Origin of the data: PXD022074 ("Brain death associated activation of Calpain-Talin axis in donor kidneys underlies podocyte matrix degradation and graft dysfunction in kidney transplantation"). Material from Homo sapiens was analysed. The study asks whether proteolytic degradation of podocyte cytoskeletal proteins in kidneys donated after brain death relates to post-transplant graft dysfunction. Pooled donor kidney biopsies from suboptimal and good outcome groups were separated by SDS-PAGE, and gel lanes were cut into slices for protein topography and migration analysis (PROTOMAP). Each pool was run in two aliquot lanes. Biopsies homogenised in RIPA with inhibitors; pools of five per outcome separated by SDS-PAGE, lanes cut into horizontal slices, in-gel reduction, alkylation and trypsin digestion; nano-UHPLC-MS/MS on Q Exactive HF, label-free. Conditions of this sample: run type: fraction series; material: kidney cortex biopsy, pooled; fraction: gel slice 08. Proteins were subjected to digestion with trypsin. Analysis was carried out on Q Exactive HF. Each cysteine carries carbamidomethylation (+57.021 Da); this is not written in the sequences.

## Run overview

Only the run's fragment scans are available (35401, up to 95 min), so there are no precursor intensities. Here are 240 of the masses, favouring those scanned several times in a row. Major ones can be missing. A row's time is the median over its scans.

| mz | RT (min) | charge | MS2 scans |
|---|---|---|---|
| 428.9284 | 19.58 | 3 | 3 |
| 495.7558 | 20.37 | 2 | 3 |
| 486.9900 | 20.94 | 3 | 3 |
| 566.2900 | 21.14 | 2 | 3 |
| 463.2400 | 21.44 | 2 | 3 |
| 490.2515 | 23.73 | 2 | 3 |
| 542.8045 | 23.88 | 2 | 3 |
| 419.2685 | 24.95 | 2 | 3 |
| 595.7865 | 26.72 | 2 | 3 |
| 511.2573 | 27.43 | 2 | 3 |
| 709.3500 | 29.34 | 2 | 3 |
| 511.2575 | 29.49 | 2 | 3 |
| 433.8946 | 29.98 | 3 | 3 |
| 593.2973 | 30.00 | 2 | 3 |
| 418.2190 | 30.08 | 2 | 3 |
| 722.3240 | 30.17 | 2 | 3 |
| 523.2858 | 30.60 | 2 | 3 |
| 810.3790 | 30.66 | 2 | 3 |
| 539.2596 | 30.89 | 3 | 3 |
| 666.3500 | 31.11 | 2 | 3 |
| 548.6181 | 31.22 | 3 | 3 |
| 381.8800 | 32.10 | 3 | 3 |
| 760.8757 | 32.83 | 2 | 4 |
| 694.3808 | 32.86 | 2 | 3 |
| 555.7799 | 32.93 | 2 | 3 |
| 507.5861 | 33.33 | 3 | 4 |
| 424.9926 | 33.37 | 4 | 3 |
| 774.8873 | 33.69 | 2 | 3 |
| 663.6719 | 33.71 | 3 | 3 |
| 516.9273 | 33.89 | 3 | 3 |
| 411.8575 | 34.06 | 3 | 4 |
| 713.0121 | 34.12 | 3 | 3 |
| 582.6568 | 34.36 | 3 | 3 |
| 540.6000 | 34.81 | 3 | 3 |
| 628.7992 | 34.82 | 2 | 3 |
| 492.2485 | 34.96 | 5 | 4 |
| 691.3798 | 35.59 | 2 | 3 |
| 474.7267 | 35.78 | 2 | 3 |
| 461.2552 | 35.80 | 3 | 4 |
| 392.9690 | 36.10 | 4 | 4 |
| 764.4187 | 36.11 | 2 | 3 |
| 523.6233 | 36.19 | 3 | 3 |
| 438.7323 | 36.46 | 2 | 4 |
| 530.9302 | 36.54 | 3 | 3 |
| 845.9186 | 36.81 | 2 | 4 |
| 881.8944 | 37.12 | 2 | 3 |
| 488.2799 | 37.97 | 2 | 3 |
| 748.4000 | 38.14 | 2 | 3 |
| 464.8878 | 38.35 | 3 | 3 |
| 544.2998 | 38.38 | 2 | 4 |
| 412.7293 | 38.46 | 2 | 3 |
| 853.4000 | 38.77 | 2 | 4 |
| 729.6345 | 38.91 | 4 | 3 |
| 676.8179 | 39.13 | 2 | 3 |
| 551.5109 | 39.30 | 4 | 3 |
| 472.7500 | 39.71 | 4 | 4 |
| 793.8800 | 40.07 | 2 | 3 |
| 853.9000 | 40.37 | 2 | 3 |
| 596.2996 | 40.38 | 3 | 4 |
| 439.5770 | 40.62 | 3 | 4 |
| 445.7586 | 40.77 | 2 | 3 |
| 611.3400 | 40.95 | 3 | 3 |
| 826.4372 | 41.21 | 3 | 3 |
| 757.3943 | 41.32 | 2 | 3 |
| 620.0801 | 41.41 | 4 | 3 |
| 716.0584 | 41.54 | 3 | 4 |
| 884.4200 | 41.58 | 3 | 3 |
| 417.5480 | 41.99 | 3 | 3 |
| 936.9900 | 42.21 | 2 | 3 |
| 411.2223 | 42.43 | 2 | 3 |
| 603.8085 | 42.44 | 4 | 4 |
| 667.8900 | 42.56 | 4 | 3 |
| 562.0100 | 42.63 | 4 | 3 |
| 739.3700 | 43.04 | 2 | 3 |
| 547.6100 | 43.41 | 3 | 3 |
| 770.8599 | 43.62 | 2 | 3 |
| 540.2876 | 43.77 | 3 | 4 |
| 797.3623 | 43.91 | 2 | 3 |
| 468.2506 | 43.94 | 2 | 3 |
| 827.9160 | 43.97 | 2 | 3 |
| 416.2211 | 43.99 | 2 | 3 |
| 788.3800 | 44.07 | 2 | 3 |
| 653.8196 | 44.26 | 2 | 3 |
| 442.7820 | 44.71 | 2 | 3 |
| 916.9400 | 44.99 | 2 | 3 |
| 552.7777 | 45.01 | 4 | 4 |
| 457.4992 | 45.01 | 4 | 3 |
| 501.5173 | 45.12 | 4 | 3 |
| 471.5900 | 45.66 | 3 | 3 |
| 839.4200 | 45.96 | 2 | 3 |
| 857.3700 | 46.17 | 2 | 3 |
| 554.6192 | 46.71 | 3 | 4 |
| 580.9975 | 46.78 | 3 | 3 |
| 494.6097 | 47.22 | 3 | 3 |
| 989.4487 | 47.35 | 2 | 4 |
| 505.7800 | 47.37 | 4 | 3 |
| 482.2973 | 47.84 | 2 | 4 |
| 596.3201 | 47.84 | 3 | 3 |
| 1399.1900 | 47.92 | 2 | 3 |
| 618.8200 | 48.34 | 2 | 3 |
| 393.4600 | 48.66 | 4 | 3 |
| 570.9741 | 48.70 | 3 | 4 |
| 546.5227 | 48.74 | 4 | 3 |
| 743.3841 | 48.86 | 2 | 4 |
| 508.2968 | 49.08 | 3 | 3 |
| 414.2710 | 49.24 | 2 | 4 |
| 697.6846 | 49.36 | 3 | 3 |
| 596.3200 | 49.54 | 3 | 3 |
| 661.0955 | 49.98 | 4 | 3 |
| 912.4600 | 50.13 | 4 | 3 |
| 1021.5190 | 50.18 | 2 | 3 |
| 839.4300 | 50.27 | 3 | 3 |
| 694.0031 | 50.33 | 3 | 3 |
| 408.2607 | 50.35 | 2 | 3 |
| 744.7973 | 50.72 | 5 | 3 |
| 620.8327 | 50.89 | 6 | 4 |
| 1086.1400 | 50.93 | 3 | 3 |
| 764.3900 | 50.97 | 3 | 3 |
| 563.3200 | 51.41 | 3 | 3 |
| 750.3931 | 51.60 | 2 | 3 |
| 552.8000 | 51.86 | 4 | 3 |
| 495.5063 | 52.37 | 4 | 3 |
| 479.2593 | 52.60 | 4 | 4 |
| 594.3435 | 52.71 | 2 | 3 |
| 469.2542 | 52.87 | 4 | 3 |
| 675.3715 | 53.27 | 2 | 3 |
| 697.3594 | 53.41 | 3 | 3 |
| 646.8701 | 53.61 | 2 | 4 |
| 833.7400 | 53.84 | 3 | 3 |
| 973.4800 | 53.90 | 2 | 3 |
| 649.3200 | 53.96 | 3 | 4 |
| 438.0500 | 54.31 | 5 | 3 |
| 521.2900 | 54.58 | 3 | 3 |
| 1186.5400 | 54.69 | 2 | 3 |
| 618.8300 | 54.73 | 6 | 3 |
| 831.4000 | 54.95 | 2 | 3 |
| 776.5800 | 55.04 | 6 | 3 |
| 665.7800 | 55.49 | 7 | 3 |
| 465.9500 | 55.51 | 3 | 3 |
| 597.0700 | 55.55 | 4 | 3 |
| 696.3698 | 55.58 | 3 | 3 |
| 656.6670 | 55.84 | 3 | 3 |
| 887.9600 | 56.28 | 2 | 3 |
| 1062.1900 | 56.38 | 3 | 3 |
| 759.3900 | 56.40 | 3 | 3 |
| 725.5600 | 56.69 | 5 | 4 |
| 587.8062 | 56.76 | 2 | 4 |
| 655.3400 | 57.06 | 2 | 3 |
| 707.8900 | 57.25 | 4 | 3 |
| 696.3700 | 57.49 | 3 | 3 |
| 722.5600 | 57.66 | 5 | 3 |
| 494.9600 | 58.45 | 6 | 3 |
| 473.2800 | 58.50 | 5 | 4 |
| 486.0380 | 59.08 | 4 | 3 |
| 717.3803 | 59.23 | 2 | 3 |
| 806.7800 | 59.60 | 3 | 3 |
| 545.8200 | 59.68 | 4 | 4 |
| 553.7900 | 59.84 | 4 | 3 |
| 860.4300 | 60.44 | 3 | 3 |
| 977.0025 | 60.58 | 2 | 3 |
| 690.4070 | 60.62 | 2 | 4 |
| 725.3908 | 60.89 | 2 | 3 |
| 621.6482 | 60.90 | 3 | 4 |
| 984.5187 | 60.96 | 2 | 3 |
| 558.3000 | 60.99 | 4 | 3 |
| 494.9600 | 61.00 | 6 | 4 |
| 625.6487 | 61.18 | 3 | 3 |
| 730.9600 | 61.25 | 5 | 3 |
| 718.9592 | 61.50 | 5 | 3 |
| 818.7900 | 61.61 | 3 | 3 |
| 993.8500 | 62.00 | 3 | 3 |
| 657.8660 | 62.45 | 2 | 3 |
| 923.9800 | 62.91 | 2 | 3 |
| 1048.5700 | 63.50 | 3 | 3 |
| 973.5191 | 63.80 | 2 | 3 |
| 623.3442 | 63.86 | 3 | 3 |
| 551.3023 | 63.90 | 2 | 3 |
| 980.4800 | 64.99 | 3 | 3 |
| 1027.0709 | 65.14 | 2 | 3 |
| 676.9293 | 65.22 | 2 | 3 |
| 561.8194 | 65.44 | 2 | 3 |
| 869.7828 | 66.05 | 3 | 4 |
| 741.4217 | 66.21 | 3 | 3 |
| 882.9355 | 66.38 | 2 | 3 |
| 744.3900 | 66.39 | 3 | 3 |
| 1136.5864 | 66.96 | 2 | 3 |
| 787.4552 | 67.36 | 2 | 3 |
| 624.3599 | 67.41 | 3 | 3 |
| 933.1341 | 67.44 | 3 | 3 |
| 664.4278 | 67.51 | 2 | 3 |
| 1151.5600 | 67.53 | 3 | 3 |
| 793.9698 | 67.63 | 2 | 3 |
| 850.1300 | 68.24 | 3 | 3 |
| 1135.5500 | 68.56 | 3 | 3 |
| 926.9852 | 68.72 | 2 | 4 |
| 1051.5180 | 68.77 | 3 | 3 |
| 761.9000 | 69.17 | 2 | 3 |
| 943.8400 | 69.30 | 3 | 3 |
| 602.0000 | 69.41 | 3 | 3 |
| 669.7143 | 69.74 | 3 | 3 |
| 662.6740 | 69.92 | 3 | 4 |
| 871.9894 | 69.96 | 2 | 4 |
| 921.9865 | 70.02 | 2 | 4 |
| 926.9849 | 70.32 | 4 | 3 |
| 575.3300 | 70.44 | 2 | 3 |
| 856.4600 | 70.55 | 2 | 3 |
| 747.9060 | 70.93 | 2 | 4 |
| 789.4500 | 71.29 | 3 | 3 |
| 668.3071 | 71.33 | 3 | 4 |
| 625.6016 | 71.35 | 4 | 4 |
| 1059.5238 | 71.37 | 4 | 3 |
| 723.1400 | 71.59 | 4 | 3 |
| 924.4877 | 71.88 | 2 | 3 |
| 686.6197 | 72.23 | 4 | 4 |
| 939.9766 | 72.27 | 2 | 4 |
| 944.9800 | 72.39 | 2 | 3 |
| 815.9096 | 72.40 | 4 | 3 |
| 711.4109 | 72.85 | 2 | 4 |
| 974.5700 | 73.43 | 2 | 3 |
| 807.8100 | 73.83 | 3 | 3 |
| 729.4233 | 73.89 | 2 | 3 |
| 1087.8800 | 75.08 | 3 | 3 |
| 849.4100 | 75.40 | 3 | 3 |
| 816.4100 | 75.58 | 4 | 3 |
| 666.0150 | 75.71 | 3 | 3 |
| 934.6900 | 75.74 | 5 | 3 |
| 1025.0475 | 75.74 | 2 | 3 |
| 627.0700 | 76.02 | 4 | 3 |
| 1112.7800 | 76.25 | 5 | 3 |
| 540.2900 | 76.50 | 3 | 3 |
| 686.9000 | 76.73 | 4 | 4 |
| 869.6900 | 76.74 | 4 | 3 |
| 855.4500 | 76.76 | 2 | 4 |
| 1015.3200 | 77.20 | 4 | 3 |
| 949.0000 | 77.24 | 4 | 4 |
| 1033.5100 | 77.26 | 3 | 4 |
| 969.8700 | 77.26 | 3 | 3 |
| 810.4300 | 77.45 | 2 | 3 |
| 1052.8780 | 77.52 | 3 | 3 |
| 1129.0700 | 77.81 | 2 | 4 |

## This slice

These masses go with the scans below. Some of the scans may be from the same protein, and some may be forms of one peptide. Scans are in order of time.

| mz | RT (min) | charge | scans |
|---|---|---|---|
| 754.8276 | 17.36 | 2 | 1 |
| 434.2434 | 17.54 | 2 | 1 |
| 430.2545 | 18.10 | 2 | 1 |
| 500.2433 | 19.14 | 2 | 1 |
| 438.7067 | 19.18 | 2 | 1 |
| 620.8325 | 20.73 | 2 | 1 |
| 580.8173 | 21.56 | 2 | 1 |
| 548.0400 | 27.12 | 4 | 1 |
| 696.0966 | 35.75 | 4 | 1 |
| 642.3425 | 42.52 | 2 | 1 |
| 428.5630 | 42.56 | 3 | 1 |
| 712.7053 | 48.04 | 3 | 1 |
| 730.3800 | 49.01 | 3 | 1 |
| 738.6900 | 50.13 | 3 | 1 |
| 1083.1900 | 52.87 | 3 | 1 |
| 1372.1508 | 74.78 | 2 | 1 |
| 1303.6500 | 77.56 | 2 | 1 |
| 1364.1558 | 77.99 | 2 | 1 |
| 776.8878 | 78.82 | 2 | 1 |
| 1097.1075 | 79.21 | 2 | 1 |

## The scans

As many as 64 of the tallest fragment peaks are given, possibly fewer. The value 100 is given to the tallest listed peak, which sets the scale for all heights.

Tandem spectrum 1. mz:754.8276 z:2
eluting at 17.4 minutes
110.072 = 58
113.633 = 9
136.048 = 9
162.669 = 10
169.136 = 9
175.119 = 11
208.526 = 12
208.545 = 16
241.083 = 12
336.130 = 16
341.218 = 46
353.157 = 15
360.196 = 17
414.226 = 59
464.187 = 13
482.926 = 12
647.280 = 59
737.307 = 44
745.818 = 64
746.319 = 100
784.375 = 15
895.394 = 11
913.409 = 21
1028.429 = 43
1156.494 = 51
Potential peptides: {"QSHQDEETGHGQR": "near certain"}
Peak assignments: parent-NH3++ (746.319), parent-H2O++ (745.818), y11++ (647.280), imm H (110.072), y10 (1156.494), y9 (1028.429), y8 (913.409), y3 (360.196), b3-NH3 (336.130), b3 (353.157), y7 (784.375), b4-NH3 (464.187), y1 (175.119), y8-H2O (895.394)

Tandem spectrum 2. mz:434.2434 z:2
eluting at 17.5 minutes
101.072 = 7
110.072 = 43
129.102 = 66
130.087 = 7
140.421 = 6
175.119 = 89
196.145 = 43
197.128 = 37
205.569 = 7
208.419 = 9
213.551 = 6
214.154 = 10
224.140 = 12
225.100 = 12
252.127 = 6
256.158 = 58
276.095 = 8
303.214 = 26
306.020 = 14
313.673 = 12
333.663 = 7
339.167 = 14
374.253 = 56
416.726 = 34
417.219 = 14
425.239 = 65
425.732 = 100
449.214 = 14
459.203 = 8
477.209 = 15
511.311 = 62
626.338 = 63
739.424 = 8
Potential peptides: {"QLDHAKR": "near certain"}
Peak assignments: parent-NH3++ (425.732), y1 (175.119), parent-H2O++ (425.239), y5 (626.338), y4 (511.311), y4++ (256.158), y3 (374.253), imm H (110.072), y2 (303.214), b4-NH3 (477.209), b3-H2O (339.167), y5++ (313.673), b2-H2O (224.140), a2 (214.154), y6 (739.424), a1 (101.072)

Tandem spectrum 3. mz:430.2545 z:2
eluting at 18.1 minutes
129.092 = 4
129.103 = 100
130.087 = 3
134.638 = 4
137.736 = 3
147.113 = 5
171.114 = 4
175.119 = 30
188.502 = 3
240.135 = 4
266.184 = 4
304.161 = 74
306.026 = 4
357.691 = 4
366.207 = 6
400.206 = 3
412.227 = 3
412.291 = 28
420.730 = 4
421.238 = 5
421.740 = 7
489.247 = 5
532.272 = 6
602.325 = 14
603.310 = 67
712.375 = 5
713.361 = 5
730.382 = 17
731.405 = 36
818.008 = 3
Potential peptides: {"KKALDER": "near certain"}
Peak assignments: y2 (304.161), y5 (603.310), y6 (731.405), y1 (175.119), parent-NH3++ (421.740), y4 (532.272), y6++ (366.207), y6-NH3++ (357.691)

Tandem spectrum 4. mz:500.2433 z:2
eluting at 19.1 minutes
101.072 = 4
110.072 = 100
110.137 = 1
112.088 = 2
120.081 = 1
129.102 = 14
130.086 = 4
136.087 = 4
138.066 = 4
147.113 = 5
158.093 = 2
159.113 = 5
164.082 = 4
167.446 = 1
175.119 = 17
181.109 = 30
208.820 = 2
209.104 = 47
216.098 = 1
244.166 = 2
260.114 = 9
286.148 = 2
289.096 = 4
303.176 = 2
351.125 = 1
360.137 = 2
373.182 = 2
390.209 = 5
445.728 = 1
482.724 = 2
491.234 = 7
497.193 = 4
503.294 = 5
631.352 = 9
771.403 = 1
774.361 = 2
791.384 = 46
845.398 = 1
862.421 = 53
Potential peptides: {"HACQLSQR": "near certain"}
Peak assignments: imm H (110.072), y7 (862.421), b2 (209.104), y6 (791.384), a2 (181.109), y1 (175.119), y5 (631.352), parent-H2O++ (491.234), y3 (390.209), y4 (503.294), internal CQ (289.096), b4 (497.193), imm Q (101.072), y2 (303.176), y3-NH3 (373.182), y1-NH3 (158.093), imm R-NH3 (112.088), y6-NH3 (774.361), y2-NH3 (286.148), b3-H2O (351.125), internal SQ (216.098), y7-NH3 (845.398)

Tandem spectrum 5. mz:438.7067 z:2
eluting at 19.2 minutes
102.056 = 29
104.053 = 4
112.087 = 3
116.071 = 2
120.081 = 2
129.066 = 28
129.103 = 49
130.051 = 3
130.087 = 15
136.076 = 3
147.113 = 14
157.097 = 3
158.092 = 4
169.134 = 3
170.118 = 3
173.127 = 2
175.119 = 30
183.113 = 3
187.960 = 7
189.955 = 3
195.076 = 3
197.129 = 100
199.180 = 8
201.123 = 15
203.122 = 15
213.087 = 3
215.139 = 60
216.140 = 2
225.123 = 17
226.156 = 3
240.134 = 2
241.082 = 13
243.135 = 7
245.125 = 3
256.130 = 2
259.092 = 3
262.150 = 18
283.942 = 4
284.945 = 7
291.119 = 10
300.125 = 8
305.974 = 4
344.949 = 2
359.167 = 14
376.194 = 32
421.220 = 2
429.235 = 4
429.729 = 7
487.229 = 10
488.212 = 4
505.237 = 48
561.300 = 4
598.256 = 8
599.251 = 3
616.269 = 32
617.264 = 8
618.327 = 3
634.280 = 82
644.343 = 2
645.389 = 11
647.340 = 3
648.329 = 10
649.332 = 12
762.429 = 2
Potential peptides: {"EIEENSR": "near certain"}
Peak assignments: y5 (634.280), a2 (215.139), y4 (505.237), y5-H2O (616.269), y3 (376.194), y1 (175.119), a1 (102.056), y2 (262.150), b2-H2O (225.123), y3-NH3 (359.167), internal EE-H2O (241.082), y4-H2O (487.229), b2 (243.135), y4-NH3 (488.212), y1-NH3 (158.092), internal EE (259.092), y2-NH3 (245.125), imm R-NH3 (112.087), a2 iso1 (216.140)

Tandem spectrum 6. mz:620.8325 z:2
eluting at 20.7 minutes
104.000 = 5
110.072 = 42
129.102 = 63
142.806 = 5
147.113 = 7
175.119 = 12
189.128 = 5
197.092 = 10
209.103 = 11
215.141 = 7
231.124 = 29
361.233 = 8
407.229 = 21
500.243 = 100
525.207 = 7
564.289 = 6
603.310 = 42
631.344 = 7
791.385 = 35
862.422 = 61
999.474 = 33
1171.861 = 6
Compared with scan 4, this peptide measures about 241.18 Da heavier. The peaks in common include scan 4's y1, y5, y6 and y7.
Potential peptides: {"IKHACQLSQR": "near certain"}
Peak assignments: y8++ (500.243), y7 (862.422), imm H (110.072), y6 (791.385), y8 (999.474), y1 (175.119), internal HA (209.103), b3-H2O (361.233), y5 (631.344), y9++ (564.289)

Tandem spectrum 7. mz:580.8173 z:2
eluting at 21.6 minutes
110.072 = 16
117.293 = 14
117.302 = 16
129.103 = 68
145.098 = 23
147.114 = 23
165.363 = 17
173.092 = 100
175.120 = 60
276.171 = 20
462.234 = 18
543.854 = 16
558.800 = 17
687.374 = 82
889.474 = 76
Potential peptides: {"TAVTTPKGETR": "near certain"}
Peak assignments: b2 (173.092), y6 (687.374), y8 (889.474), y1 (175.120), a2 (145.098), y2 (276.171), y4 (462.234)

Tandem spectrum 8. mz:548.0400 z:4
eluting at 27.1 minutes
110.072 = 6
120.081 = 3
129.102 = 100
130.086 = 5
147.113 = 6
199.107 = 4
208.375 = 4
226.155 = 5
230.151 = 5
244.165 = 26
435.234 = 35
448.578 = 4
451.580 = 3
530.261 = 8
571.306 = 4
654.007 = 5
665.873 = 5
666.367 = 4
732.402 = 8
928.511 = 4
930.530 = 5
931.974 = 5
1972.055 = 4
Potential peptides: {"TKPSEDSLSGQKGDSVSKLPK isolated at M+1": "toss-up", "TKPSEDSLSGQ[Deamidated]KGDSVSKLPK": "long shot"}
Peak assignments (first sequence): y1-H2O (129.102), y2 (244.165), y1 (147.113), y1-NH3 (130.086), b2 (230.151), y9 (930.530), y2-H2O (226.155), y13++ (665.873), b4-NH3++ (199.107)

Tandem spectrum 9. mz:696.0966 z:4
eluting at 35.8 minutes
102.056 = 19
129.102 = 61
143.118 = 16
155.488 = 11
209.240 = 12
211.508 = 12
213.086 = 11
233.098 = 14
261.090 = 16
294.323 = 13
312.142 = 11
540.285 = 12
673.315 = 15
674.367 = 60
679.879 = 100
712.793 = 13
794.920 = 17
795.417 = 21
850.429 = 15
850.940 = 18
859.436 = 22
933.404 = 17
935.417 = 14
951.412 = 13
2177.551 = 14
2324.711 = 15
Potential peptides: {"METKTESSGIETEPTVHHLPLSTEK": "very likely"}
Peak assignments: y12++ (679.879), y1-H2O (129.102), y6 (674.367), y15++ (859.436), y14++ iso1 (795.417), imm E (102.056), y15-NH3++ (850.940), b9-H2O (933.404), y14++ (794.920), b2 (261.090), y15-H2O++ (850.429), a2 (233.098), b9 (951.412)

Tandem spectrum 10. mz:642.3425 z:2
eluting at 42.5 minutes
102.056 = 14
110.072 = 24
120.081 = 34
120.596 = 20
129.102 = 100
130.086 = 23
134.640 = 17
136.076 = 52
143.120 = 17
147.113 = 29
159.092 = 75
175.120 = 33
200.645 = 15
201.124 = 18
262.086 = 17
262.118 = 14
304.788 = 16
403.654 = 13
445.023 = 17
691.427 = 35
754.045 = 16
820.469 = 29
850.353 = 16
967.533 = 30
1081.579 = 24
Potential peptides: {"TTNFEGFLAKR": "near certain"}
Peak assignments: y6 (691.427), imm F (120.081), y1 (175.120), y8 (967.533), y7 (820.469), y9 (1081.579), imm E (102.056)

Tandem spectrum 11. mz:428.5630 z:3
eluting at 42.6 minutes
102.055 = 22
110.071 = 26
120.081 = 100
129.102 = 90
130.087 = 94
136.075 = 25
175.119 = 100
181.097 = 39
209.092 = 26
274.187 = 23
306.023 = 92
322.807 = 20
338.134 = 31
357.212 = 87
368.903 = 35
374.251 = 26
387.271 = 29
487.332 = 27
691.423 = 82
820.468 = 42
Same neutral mass as scan 10, in a different charge state and at about the same time. Recurring here: scan 10's y1, y6 and y7.
Potential peptides: {"TTNFEGFLAKR": "near certain"}
Peak assignments: imm F (120.081), y1 (175.119), y6 (691.423), y7 (820.468), y4 (487.332), y3 (374.251), imm E (102.055)

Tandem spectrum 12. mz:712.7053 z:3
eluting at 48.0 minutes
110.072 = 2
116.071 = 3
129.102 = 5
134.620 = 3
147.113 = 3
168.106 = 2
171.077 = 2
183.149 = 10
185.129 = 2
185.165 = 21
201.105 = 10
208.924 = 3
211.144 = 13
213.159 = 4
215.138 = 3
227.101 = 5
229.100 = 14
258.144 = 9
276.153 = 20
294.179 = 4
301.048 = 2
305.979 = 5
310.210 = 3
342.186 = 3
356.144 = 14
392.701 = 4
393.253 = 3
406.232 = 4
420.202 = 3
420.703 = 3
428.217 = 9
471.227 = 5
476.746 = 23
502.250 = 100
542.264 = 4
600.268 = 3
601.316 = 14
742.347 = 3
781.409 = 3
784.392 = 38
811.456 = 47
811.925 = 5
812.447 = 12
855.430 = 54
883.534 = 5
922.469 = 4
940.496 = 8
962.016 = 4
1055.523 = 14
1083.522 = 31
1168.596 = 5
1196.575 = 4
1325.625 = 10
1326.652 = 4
Potential peptides: {"LAARQEDAPMIEPLVPEEK": "near certain"}
Peak assignments: y4 (502.250), b8 (855.430), y7 (811.456), b7 (784.392), b10 (1083.522), b9++ (476.746), internal LV-CO (185.165), y2 (276.153), y5 (601.316), internal PM (229.100), internal PEE (356.144), a10 (1055.523), internal PL (211.144), internal PM-CO (201.105), internal PL-CO (183.149), y2-H2O (258.144), b8++ (428.217), y8 (940.496), internal EP (227.101), y1-H2O (129.102), internal PMIE (471.227), internal LV (213.159), b17-NH3++ (922.469), y7++ (406.232), b10++ (542.264), b7++ (392.701), y1 (147.113), internal PMI (342.186), internal PLV (310.210), b2 (185.129)

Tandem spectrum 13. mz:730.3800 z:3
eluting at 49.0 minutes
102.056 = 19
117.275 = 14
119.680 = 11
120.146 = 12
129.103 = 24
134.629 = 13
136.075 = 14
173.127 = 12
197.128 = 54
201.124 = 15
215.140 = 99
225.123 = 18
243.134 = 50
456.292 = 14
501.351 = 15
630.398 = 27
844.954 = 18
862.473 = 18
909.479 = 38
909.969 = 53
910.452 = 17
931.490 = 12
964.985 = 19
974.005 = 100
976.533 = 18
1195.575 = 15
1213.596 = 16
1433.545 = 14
Potential peptides: {"EIEENSRLLENMTEVVRK": "very likely"}
Peak assignments: y16++ (974.005), a2 (215.140), b2 (243.134), y15++ (909.479), y5 (630.398), y1-H2O (129.103), y16-H2O++ (964.985), a1 (102.056), y14++ (844.954), b2-H2O (225.123), y8 (976.533), y7 (862.473), b10 (1213.596), b10-H2O (1195.575), y4 (501.351)

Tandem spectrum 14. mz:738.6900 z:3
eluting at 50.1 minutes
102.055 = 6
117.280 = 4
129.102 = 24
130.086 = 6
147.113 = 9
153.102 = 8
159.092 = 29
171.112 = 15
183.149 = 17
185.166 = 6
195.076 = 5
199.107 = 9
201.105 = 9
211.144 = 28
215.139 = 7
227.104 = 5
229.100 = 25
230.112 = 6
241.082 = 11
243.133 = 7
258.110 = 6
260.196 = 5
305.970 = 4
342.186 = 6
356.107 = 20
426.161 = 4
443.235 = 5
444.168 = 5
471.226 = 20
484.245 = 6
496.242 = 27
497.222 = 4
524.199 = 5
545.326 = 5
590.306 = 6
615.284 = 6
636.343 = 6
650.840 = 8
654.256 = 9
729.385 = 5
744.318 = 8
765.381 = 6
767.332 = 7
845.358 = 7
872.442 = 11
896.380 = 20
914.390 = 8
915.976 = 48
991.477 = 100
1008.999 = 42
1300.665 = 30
Potential peptides: {"QEDAPMIEPLVPEEKMETK": "very likely"}
Peak assignments: y8 (991.477), y11 (1300.665), internal PL (211.144), y8++ (496.242), internal PM (229.100), y1-H2O (129.102), b3-NH3 (356.107), internal PMIE (471.226), b8-H2O (896.380), internal PL-CO (183.149), b2-NH3 (241.082), internal PM-CO (201.105), y1 (147.113), internal EP-CO (199.107), b6-H2O (654.256), y11++ (650.840), internal PEEKME (744.318), b8 (914.390), internal IE (243.133), internal IE-CO (215.139), b7-H2O (767.332), b2 (258.110), y1-NH3 (130.086), a2 (230.112), y6 (765.381), internal PMI (342.186), internal PEEKM (615.284), y5 (636.343), imm E (102.055), b5-NH3 (524.199), b4 (444.168), internal EP (227.104), b4-H2O (426.161)

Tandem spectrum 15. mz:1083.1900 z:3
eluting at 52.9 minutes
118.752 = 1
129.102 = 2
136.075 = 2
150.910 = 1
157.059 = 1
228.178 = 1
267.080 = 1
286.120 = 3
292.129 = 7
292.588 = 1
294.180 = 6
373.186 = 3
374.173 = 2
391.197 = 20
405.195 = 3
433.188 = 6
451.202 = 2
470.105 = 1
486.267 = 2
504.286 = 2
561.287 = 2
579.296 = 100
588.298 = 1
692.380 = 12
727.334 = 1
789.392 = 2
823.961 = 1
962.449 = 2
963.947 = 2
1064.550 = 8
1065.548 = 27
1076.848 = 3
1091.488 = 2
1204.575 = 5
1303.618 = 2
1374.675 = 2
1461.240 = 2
Potential peptides: {"EGSALTEGAKEEGGEEVAKAVLEQEETAAASR isolated at M+1": "toss-up"}
Peak assignments: y11 (1204.575), parent-H2O+++ (1076.848), y10 (1091.488), y13 (1374.675), y9 (962.449), b20-NH3++ (963.947), b8-H2O (727.334)

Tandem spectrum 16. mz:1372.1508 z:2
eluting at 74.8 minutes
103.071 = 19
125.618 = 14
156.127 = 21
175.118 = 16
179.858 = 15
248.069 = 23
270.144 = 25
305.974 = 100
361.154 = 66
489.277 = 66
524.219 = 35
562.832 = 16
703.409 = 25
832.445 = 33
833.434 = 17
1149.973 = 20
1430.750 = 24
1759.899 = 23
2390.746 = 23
Potential peptides: {"SCLYVGM[Oxidation]ASDNVDAAELVETIAATAR": "very likely"}
Peak assignments: y5 (489.277), b3 (361.154), b4 (524.219), y8 (832.445), y7 (703.409), y14 (1430.750), b2 (248.069), y1 (175.118)

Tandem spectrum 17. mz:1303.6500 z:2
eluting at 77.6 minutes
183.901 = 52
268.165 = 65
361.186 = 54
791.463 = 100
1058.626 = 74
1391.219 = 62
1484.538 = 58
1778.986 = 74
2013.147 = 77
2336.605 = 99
Potential peptides: {"CDSMTMTPGPWLGLPAVPAVTLYK isolated at M+1": "toss-up"}
Peak assignments: y7 (791.463), y17 (1778.986), y10 (1058.626), internal GLP (268.165)

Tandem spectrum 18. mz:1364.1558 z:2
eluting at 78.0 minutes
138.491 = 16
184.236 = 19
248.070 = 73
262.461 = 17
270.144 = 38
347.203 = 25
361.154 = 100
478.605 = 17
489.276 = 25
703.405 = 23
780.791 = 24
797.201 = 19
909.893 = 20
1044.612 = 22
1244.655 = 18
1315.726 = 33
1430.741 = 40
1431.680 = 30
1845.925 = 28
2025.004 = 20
Relative to scan 16, this peptide measures about 15.99 Da lighter. Shared peaks include scan 16's b2, b3, y5, y7 and y14.
Potential peptides: {"SCLYVGMASDNVDAAELVETIAATAR": "very likely"}
Peak assignments: b3 (361.154), b2 (248.070), y14 (1430.741), y13 (1315.726), y18 (1845.925), y5 (489.276), y3 (347.203), y7 (703.405), y10 (1044.612)

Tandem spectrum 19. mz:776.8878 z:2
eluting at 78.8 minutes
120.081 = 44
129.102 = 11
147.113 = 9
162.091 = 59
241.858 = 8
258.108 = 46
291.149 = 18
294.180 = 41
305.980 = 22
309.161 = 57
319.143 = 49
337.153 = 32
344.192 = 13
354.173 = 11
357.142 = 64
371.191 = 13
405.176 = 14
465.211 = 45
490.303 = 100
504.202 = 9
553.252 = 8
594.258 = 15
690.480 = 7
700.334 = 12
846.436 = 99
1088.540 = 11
Potential peptides: {"[Acetyl]-FFQELPGSDPVFK": "very likely"}
Peak assignments: y4 (490.303), y8 (846.436), internal PGSD (357.142), a1 (162.091), a2 (309.161), b2-H2O (319.143), internal QE (258.108), b3 (465.211), imm F (120.081), y2 (294.180), b2 (337.153), b4 (594.258), internal FQE (405.176), internal QEL (371.191), y1-H2O (129.102), y1 (147.113)

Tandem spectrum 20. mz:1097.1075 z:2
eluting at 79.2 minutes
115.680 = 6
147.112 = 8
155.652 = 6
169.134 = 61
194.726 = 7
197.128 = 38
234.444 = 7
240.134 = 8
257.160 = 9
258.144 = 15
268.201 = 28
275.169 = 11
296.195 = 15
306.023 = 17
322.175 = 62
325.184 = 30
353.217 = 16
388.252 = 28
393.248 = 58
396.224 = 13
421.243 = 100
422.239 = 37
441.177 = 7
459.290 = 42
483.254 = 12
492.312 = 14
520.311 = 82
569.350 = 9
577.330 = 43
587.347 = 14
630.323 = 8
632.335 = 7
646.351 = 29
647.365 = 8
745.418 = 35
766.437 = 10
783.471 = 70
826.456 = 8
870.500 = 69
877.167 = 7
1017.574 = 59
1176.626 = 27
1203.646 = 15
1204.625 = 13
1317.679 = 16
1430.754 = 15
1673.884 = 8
Potential peptides: {"[Gln->pyro-Glu]-QIPVVGSVLNWFSPVQALQK": "near certain"}
Peak assignments: b4 (421.243), b5 (520.311), y7 (783.471), y8 (870.500), b3 (322.175), y9 (1017.574), a4 (393.248), b6 (577.330), y4 (459.290), a2 (197.128), b8-H2O (745.418), internal PVQ (325.184), b7-H2O (646.351), y3 (388.252), b11 (1176.626), y11 (1317.679), internal PVVG (353.217), y12 (1430.754), y10 (1203.646), internal PVV (296.195), y2-NH3 (258.144), a5 (492.312), y5 (587.347), internal PVQA (396.224), y2 (275.169), y7-NH3 (766.437), y2-H2O (257.160), y15 (1673.884), y1 (147.112)

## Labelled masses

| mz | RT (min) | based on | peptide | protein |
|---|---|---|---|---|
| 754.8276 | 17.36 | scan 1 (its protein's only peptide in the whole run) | QSHQDEETGHGQR | HRC (rests on one peptide) |
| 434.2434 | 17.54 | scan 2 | QLDHAKR | VPS53 |
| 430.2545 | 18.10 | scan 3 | KKALDER | DBN1 |
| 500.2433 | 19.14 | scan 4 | HACQLSQR | PDXDC1 |
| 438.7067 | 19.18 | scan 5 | EIEENSR | PDXDC1 |
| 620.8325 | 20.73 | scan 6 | IKHACQLSQR | PDXDC1 |
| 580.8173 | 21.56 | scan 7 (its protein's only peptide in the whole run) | TAVTTPKGETR | ABR (rests on one peptide) |
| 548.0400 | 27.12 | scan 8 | TKPSEDSLSGQKGDSVSKLPK isolated at M+1 (uncertain) | FXR2 |
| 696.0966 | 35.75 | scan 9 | METKTESSGIETEPTVHHLPLSTEK | EPB41L3 |
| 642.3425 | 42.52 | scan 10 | TTNFEGFLAKR | VPS53 |
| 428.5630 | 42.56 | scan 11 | TTNFEGFLAKR | VPS53 |
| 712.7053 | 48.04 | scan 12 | LAARQEDAPMIEPLVPEEK | a variant or close relative of EPB41L3 |
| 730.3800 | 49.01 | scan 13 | EIEENSRLLENMTEVVRK | PDXDC1 |
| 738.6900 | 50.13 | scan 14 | QEDAPMIEPLVPEEKMETK | a variant or close relative of EPB41L3 |
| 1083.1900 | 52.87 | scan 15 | EGSALTEGAKEEGGEEVAKAVLEQEETAAASR isolated at M+1 (uncertain) | EPB41L3, if the peptide is right |
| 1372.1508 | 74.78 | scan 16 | SCLYVGM[Oxidation]ASDNVDAAELVETIAATAR | PDXDC1 |
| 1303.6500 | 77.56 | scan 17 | CDSMTMTPGPWLGLPAVPAVTLYK isolated at M+1 (uncertain) | PDXDC1 (or a close relative), if the peptide is right |
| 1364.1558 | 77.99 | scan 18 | SCLYVGMASDNVDAAELVETIAATAR | PDXDC1 |
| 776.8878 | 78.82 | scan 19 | [Acetyl]-FFQELPGSDPVFK | PDXDC1 (or a close relative) |
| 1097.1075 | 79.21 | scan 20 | [Gln->pyro-Glu]-QIPVVGSVLNWFSPVQALQK | PDXDC1 |

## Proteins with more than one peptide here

- Scans 2, 10 and 11: 2 peptides of Vacuolar protein sorting-associated protein 53 homolog (VPS53, Q5VIR6). These scans cover residues 134-140 and 351-361 of its 832 residues.
- Scans 4, 5, 6, 13, 16, 18, 19 and 20: 7 peptides of Pyridoxal-dependent decarboxylase domain-containing protein 1 (PDXDC1, Q6P996). These scans cover residues 357-366, 394-406, 572-615 and 640-659 of its 788 residues. 1 of the peptides could also come from a close relative. Scan 17 may belong here too.
- Scans 9, 12 and 14: 3 peptides of Band 4.1-like protein 3 (EPB41L3, Q9Y2J2) or of its close relatives. Scan 15 may belong here too.